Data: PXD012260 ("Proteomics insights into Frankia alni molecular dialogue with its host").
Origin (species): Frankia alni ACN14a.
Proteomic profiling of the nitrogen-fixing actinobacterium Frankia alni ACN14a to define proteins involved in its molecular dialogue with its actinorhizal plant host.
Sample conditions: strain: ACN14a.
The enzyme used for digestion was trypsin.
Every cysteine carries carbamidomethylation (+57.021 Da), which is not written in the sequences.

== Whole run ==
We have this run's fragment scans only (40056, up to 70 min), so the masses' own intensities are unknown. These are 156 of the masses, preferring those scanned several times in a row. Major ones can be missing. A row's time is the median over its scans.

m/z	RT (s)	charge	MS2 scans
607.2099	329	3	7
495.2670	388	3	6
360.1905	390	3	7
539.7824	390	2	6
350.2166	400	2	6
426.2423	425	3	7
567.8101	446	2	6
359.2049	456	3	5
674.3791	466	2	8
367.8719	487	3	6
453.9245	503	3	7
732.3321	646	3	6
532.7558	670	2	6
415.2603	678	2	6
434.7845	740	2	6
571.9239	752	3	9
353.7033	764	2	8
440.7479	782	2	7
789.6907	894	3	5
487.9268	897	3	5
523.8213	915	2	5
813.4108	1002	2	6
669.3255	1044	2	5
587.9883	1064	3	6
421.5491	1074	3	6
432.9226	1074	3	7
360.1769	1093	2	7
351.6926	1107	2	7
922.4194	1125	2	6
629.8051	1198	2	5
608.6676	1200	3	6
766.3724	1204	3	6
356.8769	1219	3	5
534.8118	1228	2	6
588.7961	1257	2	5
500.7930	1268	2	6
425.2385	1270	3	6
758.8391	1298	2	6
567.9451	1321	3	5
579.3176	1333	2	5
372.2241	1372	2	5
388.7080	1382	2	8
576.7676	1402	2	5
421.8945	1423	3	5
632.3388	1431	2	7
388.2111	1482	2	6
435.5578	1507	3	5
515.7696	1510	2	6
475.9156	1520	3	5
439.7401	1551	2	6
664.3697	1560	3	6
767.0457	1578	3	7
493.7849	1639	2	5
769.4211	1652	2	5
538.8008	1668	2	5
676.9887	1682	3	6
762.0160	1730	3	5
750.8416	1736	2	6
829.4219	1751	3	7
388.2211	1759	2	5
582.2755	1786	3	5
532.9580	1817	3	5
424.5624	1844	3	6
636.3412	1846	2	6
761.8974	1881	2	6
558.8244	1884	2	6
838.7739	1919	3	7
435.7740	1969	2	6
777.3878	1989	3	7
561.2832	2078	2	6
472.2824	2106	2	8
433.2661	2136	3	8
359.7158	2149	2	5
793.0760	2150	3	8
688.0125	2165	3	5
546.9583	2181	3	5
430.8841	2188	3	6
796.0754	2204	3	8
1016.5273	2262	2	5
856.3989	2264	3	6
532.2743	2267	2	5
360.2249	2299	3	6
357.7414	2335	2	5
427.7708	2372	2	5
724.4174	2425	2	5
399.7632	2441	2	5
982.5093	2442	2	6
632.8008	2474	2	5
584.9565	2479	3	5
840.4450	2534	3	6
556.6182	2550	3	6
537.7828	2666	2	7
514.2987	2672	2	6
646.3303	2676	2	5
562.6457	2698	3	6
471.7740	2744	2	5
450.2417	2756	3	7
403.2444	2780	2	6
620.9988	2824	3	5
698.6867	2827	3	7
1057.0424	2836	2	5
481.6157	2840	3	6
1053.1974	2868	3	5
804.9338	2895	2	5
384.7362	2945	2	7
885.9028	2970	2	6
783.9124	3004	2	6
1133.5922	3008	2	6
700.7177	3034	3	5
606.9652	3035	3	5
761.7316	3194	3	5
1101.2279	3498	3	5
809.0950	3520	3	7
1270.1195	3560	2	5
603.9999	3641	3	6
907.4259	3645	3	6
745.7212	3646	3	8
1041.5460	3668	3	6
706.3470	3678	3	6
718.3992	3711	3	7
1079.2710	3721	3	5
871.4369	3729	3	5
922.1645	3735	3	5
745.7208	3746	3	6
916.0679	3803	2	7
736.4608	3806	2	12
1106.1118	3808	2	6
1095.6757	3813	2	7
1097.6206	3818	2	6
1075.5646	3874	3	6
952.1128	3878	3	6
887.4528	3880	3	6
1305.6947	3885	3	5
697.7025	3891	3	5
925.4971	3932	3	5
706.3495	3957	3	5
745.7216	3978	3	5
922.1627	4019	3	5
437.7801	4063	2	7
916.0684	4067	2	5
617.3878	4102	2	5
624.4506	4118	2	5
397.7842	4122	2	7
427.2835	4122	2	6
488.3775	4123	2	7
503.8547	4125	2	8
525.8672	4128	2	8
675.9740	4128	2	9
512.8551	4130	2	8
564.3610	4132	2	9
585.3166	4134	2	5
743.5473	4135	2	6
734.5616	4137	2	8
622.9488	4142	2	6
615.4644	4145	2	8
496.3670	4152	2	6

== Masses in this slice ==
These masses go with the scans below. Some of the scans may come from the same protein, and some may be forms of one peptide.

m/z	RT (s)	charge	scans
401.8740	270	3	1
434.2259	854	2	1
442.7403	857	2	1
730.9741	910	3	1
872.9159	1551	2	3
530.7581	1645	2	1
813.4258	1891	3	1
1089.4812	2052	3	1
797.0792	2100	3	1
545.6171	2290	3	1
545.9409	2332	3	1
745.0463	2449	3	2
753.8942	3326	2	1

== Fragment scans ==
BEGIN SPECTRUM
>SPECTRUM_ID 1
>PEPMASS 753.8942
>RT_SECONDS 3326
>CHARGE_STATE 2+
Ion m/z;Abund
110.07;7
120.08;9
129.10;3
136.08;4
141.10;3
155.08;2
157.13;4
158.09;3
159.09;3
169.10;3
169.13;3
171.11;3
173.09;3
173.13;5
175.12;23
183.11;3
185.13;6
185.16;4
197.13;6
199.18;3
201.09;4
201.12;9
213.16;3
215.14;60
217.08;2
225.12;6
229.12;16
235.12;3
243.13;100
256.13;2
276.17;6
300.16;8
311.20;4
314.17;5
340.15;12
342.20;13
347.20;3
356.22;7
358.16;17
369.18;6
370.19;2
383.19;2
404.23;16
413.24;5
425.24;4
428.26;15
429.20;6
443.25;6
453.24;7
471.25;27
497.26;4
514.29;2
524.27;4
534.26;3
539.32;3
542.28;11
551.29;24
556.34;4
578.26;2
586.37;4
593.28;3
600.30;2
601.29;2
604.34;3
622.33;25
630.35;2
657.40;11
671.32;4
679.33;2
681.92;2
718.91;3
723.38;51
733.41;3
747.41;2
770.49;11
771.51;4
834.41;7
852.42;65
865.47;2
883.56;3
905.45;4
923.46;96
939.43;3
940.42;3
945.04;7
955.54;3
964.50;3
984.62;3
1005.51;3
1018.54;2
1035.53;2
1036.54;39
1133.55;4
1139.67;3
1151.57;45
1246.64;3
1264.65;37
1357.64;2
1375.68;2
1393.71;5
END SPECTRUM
Assignment: IELDLAETAFGATR
Probability: 99%
Next best: nothing close
Peak labels: [(120.08, "Imm-F"), (155.08, "internal-TA-18"), (157.13, "internal-LA-28"), (158.09, "y1-17"), (173.09, "internal-TA"), (175.12, "y1"), (185.13, "internal-LA"), (201.09, "internal-AE"), (201.12, "internal-LD-28"), (215.14, "a2"), (225.12, "b2-18"), (229.12, "internal-LD"), (243.13, "b2"), (276.17, "y2"), (300.16, "internal-DLA"), (314.17, "internal-LAE"), (340.15, "internal-ELD-18"), (342.20, "internal-LDL"), (347.20, "y3"), (356.22, "b3"), (358.16, "internal-ELD"), (404.23, "y4"), (413.24, "internal-LDLA"), (429.20, "internal-DLAE"), (443.25, "a4"), (453.24, "b4-18"), (471.25, "b4"), (534.26, "y5-17"), (551.29, "y5"), (622.33, "y6"), (723.38, "y7"), (834.41, "y8-18"), (852.42, "y8"), (905.45, "y9-18"), (923.46, "y9"), (1018.54, "y10-18"), (1036.54, "y10"), (1133.55, "y11-18"), (1151.57, "y11"), (1246.64, "y12-18"), (1264.65, "y12"), (1375.68, "y13-18"), (1393.71, "y13")]

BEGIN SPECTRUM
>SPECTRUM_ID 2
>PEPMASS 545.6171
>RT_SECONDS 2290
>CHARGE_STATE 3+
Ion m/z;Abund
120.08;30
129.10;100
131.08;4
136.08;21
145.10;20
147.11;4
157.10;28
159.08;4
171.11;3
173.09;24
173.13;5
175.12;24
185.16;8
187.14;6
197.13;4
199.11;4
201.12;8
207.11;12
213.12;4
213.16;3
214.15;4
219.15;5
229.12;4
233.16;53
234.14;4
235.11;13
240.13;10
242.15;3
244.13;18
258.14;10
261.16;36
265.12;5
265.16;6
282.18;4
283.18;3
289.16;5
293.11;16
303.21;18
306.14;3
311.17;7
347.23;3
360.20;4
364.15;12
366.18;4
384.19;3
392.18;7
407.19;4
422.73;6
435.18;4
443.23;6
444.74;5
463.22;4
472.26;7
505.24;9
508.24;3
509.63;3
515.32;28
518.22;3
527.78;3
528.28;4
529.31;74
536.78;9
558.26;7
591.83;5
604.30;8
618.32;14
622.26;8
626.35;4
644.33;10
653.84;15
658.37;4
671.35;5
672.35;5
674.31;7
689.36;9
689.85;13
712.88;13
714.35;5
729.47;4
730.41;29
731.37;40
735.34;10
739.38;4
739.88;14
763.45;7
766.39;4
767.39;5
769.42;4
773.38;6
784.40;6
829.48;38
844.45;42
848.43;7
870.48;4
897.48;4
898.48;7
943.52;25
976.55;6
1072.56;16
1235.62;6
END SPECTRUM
Assignment: GVTAAYEVLSDPEKR
Probability: 99%
Next best: nothing close
Peak labels: [(129.10, "a2"), (136.08, "Imm-Y"), (145.10, "internal-TA-28"), (157.10, "b2"), (173.09, "internal-TA"), (173.13, "internal-VT-28"), (175.12, "y1"), (185.16, "internal-VL-28"), (201.12, "internal-VT"), (207.11, "internal-AY-28"), (213.16, "internal-VL"), (229.12, "internal-EV"), (235.11, "internal-AY"), (240.13, "b3-18"), (244.13, "internal-TAA"), (258.14, "b3"), (265.16, "y4^2"), (293.11, "internal-YE"), (303.21, "y2"), (306.14, "internal-AAY"), (311.17, "b4-18"), (364.15, "internal-AYE"), (366.18, "y6^2"), (392.18, "internal-YEV"), (407.19, "internal-TAAY"), (422.73, "y7^2"), (463.22, "internal-AYEV"), (472.26, "y8^2"), (527.78, "y9-18^2"), (528.28, "y9-17^2"), (529.31, "y4"), (536.78, "y9^2"), (618.32, "y10^2"), (644.33, "y5"), (653.84, "y11^2"), (674.31, "b7-18"), (689.36, "y12^2"), (689.85, "y12^2 isotope"), (714.35, "y6-17"), (731.37, "y6"), (739.88, "y13^2"), (773.38, "b8-18"), (844.45, "y7"), (943.52, "y8"), (1072.56, "y9"), (1235.62, "y10")]

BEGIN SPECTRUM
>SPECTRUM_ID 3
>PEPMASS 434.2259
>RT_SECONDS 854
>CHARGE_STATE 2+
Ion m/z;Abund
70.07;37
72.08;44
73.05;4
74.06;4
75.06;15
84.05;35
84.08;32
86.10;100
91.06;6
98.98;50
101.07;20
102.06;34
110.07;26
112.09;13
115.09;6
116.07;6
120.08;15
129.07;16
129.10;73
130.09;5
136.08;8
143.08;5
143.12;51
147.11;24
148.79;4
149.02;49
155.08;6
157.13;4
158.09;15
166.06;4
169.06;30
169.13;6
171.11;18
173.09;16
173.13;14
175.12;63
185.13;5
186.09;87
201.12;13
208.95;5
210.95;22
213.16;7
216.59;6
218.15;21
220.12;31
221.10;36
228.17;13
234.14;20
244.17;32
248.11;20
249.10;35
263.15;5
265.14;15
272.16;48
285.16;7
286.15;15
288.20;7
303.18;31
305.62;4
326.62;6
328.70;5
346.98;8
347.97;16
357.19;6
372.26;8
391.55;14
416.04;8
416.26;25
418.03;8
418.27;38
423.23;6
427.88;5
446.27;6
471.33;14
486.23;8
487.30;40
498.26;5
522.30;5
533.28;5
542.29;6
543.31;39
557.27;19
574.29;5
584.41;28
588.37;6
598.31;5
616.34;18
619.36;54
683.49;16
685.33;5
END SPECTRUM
Assignment: (-17.03)-QHPVFTR
Probability: 90%
Next best: nothing close
Peak labels: [(70.07, "Imm-P"), (72.08, "Imm-V"), (74.06, "Imm-T"), (84.05, "a1"), (101.07, "Imm-Q"), (110.07, "Imm-H"), (112.09, "Imm-R-17"), (120.08, "Imm-F"), (158.09, "y1-17"), (175.12, "y1"), (221.10, "a2"), (249.10, "b2"), (423.23, "y3"), (522.30, "y4"), (619.36, "y5")]
Looks chimeric with: AEREAQEALQR, charge 3, m/z 434.22; its peaks: y2 303.18, b3 357.19, y3 416.26, y4 487.30, b5 557.27, y5 616.34, b6 685.33

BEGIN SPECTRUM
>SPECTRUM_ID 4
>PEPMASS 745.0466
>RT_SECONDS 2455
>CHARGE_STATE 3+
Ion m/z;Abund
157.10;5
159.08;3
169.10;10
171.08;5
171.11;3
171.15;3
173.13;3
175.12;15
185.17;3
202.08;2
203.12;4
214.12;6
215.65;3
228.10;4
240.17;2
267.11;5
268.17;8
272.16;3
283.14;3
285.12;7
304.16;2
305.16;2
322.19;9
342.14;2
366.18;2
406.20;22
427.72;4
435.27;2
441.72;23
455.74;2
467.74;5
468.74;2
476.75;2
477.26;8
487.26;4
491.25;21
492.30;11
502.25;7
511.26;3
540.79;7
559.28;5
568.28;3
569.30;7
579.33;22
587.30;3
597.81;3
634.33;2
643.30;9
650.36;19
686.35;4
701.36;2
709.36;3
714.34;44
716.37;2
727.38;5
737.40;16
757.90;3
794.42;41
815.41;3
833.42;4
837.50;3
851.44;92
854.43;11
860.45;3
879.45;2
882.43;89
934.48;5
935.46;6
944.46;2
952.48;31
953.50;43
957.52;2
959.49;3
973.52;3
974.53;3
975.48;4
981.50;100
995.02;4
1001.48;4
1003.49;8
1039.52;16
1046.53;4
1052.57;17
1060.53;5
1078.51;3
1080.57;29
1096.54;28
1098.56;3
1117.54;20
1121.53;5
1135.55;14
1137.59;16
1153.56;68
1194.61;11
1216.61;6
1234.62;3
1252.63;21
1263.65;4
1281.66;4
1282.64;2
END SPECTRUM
Assignment: IRDEEAPAVVGGSTGGSASGLFR
Probability: 99%
Next best: nothing close
Peak labels: [(157.10, "internal-VG"), (159.08, "internal-TG"), (169.10, "internal-AP"), (171.11, "internal-AV"), (175.12, "y1"), (202.08, "internal-GGS"), (214.12, "internal-VGG"), (268.17, "internal-PAV"), (305.16, "y2-17"), (322.19, "y2"), (406.20, "b7^2"), (435.27, "y3"), (441.72, "b8^2"), (467.74, "y10-18^2"), (476.75, "y10^2"), (491.25, "b9^2"), (492.30, "y4"), (511.26, "y11-18^2"), (540.79, "b10^2"), (568.28, "y13-18^2"), (569.30, "b11^2"), (579.33, "y5"), (597.81, "b12^2"), (643.30, "b5"), (650.36, "y6"), (686.35, "a6"), (714.34, "b6"), (737.40, "y7"), (794.42, "y8"), (833.42, "y9-18"), (851.44, "y9"), (854.43, "a8"), (882.43, "b8"), (934.48, "y10-18"), (935.46, "y10-17"), (952.48, "y10"), (953.50, "a9"), (981.50, "b9"), (1039.52, "y11"), (1052.57, "a10"), (1060.53, "y22^2"), (1080.57, "b10"), (1096.54, "y12"), (1135.55, "y13-18"), (1137.59, "b11"), (1153.56, "y13"), (1194.61, "b12"), (1234.62, "y14-18"), (1252.63, "y14")]

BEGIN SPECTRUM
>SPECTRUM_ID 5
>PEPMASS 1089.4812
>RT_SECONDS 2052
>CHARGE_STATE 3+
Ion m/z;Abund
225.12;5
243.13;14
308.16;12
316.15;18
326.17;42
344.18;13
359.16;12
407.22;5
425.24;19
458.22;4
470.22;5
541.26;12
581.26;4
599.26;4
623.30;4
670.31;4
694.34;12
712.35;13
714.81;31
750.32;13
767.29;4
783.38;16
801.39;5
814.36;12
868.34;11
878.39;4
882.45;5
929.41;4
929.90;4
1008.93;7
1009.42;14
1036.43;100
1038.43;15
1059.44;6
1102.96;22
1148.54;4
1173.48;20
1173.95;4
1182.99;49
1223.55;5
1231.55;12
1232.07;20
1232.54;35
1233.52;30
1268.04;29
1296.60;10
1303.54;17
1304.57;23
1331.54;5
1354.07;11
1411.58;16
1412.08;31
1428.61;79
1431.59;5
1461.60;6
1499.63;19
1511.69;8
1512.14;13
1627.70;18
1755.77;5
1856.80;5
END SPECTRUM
Assignment: EITVDTAAVCSTCTGAGAAPGTHPATCGTCGGR picked at isotope +2
Probability: 99%
Next best: nothing close
Peak labels: [(225.12, "b2-18"), (243.13, "b2"), (316.15, "internal-TVD"), (326.17, "b3-18"), (344.18, "b3"), (359.16, "internal-DTAA"), (425.24, "b4-18"), (712.35, "b7-18"), (714.81, "y14^2"), (750.32, "y15^2"), (767.29, "y7"), (783.38, "b8-18"), (801.39, "b8"), (814.36, "y17^2"), (868.34, "y8"), (878.39, "y19^2"), (882.45, "b9-18"), (1008.93, "y21^2"), (1009.42, "y21^2 isotope"), (1036.43, "y10"), (1059.44, "y22^2"), (1102.96, "y23^2"), (1173.48, "y11"), (1182.99, "y24^2"), (1232.54, "y25^2"), (1268.04, "y26^2"), (1303.54, "y27^2"), (1331.54, "y13"), (1354.07, "y28^2"), (1411.58, "y29^2"), (1412.08, "y29^2 isotope"), (1428.61, "y14"), (1499.63, "y15"), (1627.70, "y17"), (1755.77, "y19"), (1856.80, "y20")]

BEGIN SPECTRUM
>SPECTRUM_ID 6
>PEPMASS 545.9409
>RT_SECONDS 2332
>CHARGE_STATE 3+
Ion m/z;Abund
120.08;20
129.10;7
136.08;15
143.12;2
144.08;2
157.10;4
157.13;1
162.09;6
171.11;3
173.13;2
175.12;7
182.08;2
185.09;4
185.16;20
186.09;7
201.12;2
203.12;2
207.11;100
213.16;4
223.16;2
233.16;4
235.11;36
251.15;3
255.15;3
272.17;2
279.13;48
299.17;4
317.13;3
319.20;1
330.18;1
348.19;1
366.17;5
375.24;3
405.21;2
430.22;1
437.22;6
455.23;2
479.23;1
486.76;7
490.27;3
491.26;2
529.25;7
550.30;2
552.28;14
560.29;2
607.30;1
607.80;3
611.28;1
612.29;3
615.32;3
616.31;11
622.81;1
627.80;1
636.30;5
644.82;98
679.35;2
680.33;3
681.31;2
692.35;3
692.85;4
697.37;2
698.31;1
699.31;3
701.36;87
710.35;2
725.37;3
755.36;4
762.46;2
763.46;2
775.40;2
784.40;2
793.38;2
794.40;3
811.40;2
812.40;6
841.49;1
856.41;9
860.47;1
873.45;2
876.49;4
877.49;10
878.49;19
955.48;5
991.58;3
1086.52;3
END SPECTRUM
Assignment: SFLGQMVTSRPCPR
Probability: 99%
Next best: nothing close
Peak labels: [(120.08, "Imm-F"), (143.12, "internal-LG-28"), (171.11, "internal-LG"), (173.13, "internal-VT-28"), (175.12, "y1"), (186.09, "internal-GQ"), (201.12, "internal-VT"), (207.11, "a2"), (235.11, "b2"), (255.15, "y2-17"), (272.17, "y2"), (299.17, "internal-LGQ"), (317.13, "internal-GQM"), (330.18, "b3-18"), (348.19, "b3"), (430.22, "y11^3"), (437.22, "y7^2"), (486.76, "y8^2"), (529.25, "y4"), (552.28, "y9^2"), (607.30, "y10-18^2"), (616.31, "y10^2"), (636.30, "y11-17^2"), (644.82, "y11^2"), (692.35, "y12-18^2"), (692.85, "y12-17^2"), (701.36, "y12^2"), (755.36, "y6-17"), (856.41, "y7-17"), (955.48, "y8-17"), (1086.52, "y9-17")]

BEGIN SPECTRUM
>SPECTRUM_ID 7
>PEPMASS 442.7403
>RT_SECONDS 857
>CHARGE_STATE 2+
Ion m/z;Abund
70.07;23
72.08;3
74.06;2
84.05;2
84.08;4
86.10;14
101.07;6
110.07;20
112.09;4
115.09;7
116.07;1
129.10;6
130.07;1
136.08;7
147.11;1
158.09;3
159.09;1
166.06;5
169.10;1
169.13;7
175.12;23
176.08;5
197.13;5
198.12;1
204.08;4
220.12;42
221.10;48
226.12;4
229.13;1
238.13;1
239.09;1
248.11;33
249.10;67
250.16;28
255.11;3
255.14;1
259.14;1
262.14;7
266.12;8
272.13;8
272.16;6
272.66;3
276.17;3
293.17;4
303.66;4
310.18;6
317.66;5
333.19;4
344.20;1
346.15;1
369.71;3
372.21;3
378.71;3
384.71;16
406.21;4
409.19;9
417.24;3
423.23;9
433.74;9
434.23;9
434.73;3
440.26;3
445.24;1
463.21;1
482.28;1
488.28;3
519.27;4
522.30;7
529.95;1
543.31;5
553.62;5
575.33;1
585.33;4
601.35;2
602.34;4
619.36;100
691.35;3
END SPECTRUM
Compared with scan 3, this peptide measures about 17.03 Da heavier. Recurring here: scan 3's y1, y3, y4 and y5. Moved by the same mass: scan 3's b2 to 266.12.
Assignment: QHPVFTR
Probability: 99%
Next best: nothing close
Peak labels: [(70.07, "Imm-P"), (72.08, "Imm-V"), (74.06, "Imm-T"), (84.05, "Imm-Q-17"), (101.07, "a1"), (110.07, "Imm-H"), (112.09, "Imm-R-17"), (158.09, "y1-17"), (169.13, "internal-PV-28"), (175.12, "y1"), (197.13, "internal-PV"), (238.13, "a2"), (248.11, "b2-18"), (249.10, "b2-17"), (259.14, "y2-17"), (266.12, "b2"), (276.17, "y2"), (310.18, "y5^2"), (344.20, "internal-PVF"), (346.15, "b3-17"), (369.71, "y6-18^2"), (378.71, "y6^2"), (406.21, "y3-17"), (423.23, "y3"), (433.74, "precursor-18^2"), (434.23, "precursor-17^2"), (522.30, "y4"), (601.35, "y5-18"), (602.34, "y5-17"), (619.36, "y5")]

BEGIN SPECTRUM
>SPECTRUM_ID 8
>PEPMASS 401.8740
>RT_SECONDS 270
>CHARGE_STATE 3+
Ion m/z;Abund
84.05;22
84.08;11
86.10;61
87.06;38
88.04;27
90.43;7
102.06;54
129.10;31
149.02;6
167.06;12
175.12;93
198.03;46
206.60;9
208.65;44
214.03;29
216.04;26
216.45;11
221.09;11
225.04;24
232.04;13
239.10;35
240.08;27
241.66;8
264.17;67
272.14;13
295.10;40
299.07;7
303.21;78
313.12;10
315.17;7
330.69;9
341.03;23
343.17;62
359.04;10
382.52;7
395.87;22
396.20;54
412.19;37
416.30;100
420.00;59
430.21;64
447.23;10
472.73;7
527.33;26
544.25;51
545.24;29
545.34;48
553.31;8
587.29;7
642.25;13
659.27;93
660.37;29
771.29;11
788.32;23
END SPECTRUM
Assignment: RDASNDEIKR
Probability: 99%
Next best: nothing close
Peak labels: [(84.05, "Imm-E-18"), (84.08, "Imm-K-17"), (86.10, "Imm-L/I"), (87.06, "Imm-N"), (88.04, "Imm-D"), (102.06, "Imm-E"), (175.12, "y1"), (206.60, "b4-18^2"), (208.65, "y3^2"), (264.17, "y4-18^2"), (272.14, "b2"), (303.21, "y2"), (315.17, "a3"), (330.69, "y5^2"), (343.17, "b3"), (395.87, "precursor-18^3"), (396.20, "precursor-17^3"), (412.19, "b4-18"), (416.30, "y3"), (430.21, "b4"), (527.33, "y4-18"), (544.25, "b5"), (545.34, "y4"), (642.25, "b6-17"), (659.27, "b6"), (660.37, "y5"), (771.29, "b7-17"), (788.32, "b7")]

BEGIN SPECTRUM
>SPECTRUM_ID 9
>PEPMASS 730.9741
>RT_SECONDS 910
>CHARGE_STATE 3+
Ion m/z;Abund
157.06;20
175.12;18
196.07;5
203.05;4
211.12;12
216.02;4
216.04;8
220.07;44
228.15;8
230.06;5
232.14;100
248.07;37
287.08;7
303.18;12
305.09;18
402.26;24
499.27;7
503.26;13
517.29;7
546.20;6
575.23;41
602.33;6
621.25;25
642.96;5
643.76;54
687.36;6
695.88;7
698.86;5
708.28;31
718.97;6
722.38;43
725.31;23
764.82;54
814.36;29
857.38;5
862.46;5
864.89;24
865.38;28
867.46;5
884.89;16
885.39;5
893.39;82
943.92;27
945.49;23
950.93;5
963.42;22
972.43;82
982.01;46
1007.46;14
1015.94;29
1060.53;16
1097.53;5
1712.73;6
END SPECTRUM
Assignment: CSGTGTVIEHPCRDCGGDGR
Probability: 99%
Next best: nothing close
Peak labels: [(175.12, "y1"), (220.07, "a2"), (230.06, "b2-18"), (232.14, "y2"), (248.07, "b2"), (287.08, "b3-18"), (305.09, "b3"), (546.20, "b6-18"), (575.23, "y10^2"), (621.25, "y6"), (643.76, "y11^2"), (708.28, "y12^2"), (764.82, "y13^2"), (814.36, "y14^2"), (864.89, "y15^2"), (865.38, "y15^2 isotope"), (893.39, "y16^2"), (943.92, "y17^2"), (963.42, "y18-18^2"), (972.43, "y18^2"), (1015.94, "y19^2")]

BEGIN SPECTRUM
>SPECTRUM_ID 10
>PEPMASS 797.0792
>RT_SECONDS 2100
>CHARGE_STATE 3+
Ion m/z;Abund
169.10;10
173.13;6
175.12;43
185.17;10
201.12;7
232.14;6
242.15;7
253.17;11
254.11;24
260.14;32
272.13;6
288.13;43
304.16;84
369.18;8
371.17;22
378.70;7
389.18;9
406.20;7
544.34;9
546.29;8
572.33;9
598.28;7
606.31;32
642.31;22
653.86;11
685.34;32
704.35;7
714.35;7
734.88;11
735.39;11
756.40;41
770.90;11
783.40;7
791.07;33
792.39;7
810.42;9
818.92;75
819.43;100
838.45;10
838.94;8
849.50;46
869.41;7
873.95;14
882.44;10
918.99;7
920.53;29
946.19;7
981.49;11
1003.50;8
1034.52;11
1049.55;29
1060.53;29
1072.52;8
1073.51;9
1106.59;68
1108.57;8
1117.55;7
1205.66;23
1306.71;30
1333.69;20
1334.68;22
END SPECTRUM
Compared with scan 4, this peptide measures about 156.10 Da heavier. The peaks in common include scan 4's b6, b7^2, b8, b9 and y1. Shifted by that mass: that scan's y10 to 1108.57 (y11 here).
Assignment: IRDEEAPAVVGGSTGGSASGLFRR
Probability: 90%
Next best: nothing close
Peak labels: [(175.12, "y1"), (253.17, "b2-17"), (406.20, "b7^2"), (546.29, "y11-17^2"), (714.35, "b6"), (791.07, "precursor-18^3"), (792.39, "b17^2"), (838.45, "y18^2"), (873.95, "y19^2"), (882.44, "b8"), (981.49, "b9"), (1060.53, "y22^2"), (1108.57, "y11")]

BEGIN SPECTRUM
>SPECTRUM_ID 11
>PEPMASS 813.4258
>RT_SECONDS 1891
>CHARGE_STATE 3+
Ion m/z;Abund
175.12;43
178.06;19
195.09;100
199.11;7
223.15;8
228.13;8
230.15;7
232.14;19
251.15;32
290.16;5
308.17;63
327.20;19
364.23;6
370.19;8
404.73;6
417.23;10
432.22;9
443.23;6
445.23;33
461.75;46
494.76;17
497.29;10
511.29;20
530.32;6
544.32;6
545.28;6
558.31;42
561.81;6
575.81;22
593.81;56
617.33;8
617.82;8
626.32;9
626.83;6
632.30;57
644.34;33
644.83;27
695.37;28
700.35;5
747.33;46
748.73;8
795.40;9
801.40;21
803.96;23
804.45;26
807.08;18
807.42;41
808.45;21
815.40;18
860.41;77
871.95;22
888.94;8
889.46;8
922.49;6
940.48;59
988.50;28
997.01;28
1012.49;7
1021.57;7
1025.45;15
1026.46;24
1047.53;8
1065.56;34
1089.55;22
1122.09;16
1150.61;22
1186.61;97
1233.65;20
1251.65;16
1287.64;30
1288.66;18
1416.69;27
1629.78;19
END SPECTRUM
Assignment: GHLHIHINVETPTKLDAEQER picked at isotope +1
Probability: 99%
Next best: nothing close
Peak labels: [(175.12, "y1"), (195.09, "b2"), (199.11, "internal-TP"), (223.15, "internal-HL-28"), (228.13, "internal-IN"), (230.15, "internal-TK"), (251.15, "internal-HL"), (290.16, "b3-18"), (308.17, "b3"), (327.20, "internal-INV"), (364.23, "internal-LHI"), (404.73, "b7^2"), (417.23, "a4"), (432.22, "y3"), (445.23, "b4"), (461.75, "b8^2"), (494.76, "y8^2"), (511.29, "b9^2"), (530.32, "a5"), (545.28, "y9^2"), (558.31, "b5"), (575.81, "b10^2"), (593.81, "y10^2"), (617.33, "b11-18^2"), (617.82, "b11-17^2"), (626.32, "b11^2"), (632.30, "y5"), (644.34, "y11^2"), (695.37, "b6"), (700.35, "y12-17^2"), (747.33, "y6"), (807.08, "precursor-18^3"), (807.42, "precursor-17^3"), (808.45, "b7"), (815.40, "y14^2"), (860.41, "y7"), (871.95, "y15^2"), (922.49, "b8"), (940.48, "y16^2"), (988.50, "y8"), (997.01, "y17^2"), (1021.57, "b9"), (1065.56, "y18^2"), (1089.55, "y9"), (1122.09, "y19^2"), (1150.61, "b10"), (1186.61, "y10"), (1233.65, "b11-18"), (1251.65, "b11"), (1287.64, "y11"), (1416.69, "y12"), (1629.78, "y14")]

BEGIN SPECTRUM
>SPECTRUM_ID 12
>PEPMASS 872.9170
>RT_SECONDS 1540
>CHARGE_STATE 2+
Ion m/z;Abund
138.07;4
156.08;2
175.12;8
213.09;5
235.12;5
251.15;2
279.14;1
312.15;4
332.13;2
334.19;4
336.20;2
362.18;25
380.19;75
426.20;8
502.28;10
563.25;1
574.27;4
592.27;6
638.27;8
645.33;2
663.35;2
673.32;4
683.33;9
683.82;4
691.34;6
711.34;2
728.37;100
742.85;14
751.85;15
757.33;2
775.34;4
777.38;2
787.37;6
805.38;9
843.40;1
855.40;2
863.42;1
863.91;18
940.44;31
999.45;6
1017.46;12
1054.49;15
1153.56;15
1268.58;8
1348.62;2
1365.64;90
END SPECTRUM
Assignment: ELHPDVNPDPEAQQR
Probability: 99%
Next best: nothing close
Peak labels: [(175.12, "y1"), (213.09, "internal-PD"), (235.12, "internal-HP"), (251.15, "internal-LH"), (312.15, "internal-PDV"), (362.18, "b3-18"), (380.19, "b3"), (426.20, "internal-PDVN"), (502.28, "y4"), (574.27, "b5-18"), (592.27, "b5"), (638.27, "internal-PDVNPD"), (663.35, "a6"), (673.32, "b6-18"), (683.33, "y12^2"), (691.34, "b6"), (711.34, "y6-17"), (728.37, "y6"), (742.85, "y13-18^2"), (751.85, "y13^2"), (787.37, "b7-18"), (805.38, "b7"), (843.40, "y7"), (863.91, "precursor-18^2"), (940.44, "y8"), (999.45, "b9-18"), (1017.46, "b9"), (1054.49, "y9"), (1153.56, "y10"), (1268.58, "y11"), (1348.62, "y12-17"), (1365.64, "y12")]

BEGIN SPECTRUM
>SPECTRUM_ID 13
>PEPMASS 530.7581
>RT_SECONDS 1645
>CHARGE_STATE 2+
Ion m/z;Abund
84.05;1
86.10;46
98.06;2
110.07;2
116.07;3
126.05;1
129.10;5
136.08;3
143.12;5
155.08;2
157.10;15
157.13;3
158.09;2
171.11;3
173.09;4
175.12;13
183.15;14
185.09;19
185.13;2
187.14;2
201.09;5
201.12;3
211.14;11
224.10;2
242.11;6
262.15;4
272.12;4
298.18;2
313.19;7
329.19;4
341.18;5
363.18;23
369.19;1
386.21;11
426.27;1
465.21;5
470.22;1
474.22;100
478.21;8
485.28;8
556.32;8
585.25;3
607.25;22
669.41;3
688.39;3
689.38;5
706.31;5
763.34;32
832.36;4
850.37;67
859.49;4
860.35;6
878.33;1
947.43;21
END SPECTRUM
Assignment: IPSGVEDGMR
Probability: 99%
Next best: nothing close
Peak labels: [(84.05, "Imm-E-18"), (86.10, "Imm-L/I"), (129.10, "internal-GV-28"), (157.10, "internal-GV"), (158.09, "y1-17"), (175.12, "y1"), (183.15, "a2"), (185.09, "internal-PS"), (211.14, "b2"), (224.10, "internal-PSG-18"), (242.11, "internal-PSG"), (298.18, "b3"), (341.18, "internal-PSGV"), (363.18, "y3"), (465.21, "y9-18^2"), (470.22, "internal-PSGVE"), (474.22, "y9^2"), (478.21, "y4"), (585.25, "internal-PSGVED"), (607.25, "y5"), (706.31, "y6"), (763.34, "y7"), (832.36, "y8-18"), (850.37, "y8"), (947.43, "y9")]

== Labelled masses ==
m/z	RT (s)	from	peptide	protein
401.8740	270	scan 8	RDASNDEIKR	dnaJ
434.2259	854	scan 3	(-17.03)-QHPVFTR	dnaJ
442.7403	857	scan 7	QHPVFTR	dnaJ
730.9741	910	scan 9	CSGTGTVIEHPCRDCGGDGR	dnaJ
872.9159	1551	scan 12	ELHPDVNPDPEAQQR	dnaJ
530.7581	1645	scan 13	IPSGVEDGMR	dnaJ
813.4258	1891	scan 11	GHLHIHINVETPTKLDAEQER picked at isotope +1	dnaJ
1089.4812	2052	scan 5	EITVDTAAVCSTCTGAGAAPGTHPATCGTCGGR picked at isotope +2	dnaJ
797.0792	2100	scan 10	IRDEEAPAVVGGSTGGSASGLFRR	dnaJ
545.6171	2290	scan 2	GVTAAYEVLSDPEKR	dnaJ
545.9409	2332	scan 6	SFLGQMVTSRPCPR	dnaJ
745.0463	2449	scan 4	IRDEEAPAVVGGSTGGSASGLFR	dnaJ
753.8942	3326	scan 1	IELDLAETAFGATR	dnaJ

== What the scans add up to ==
- Scans 1, 2, 3, 4, 5, 6, 7, 8, 9, 10, 11, 12 and 13: 12 peptides of Chaperone protein DnaJ (dnaJ, Q0RP77). These scans cover residues 13-22, 30-44, 47-61, 121-167, 176-209, 220-229, 256-262, 323-343 and 351-374 of its 381 residues.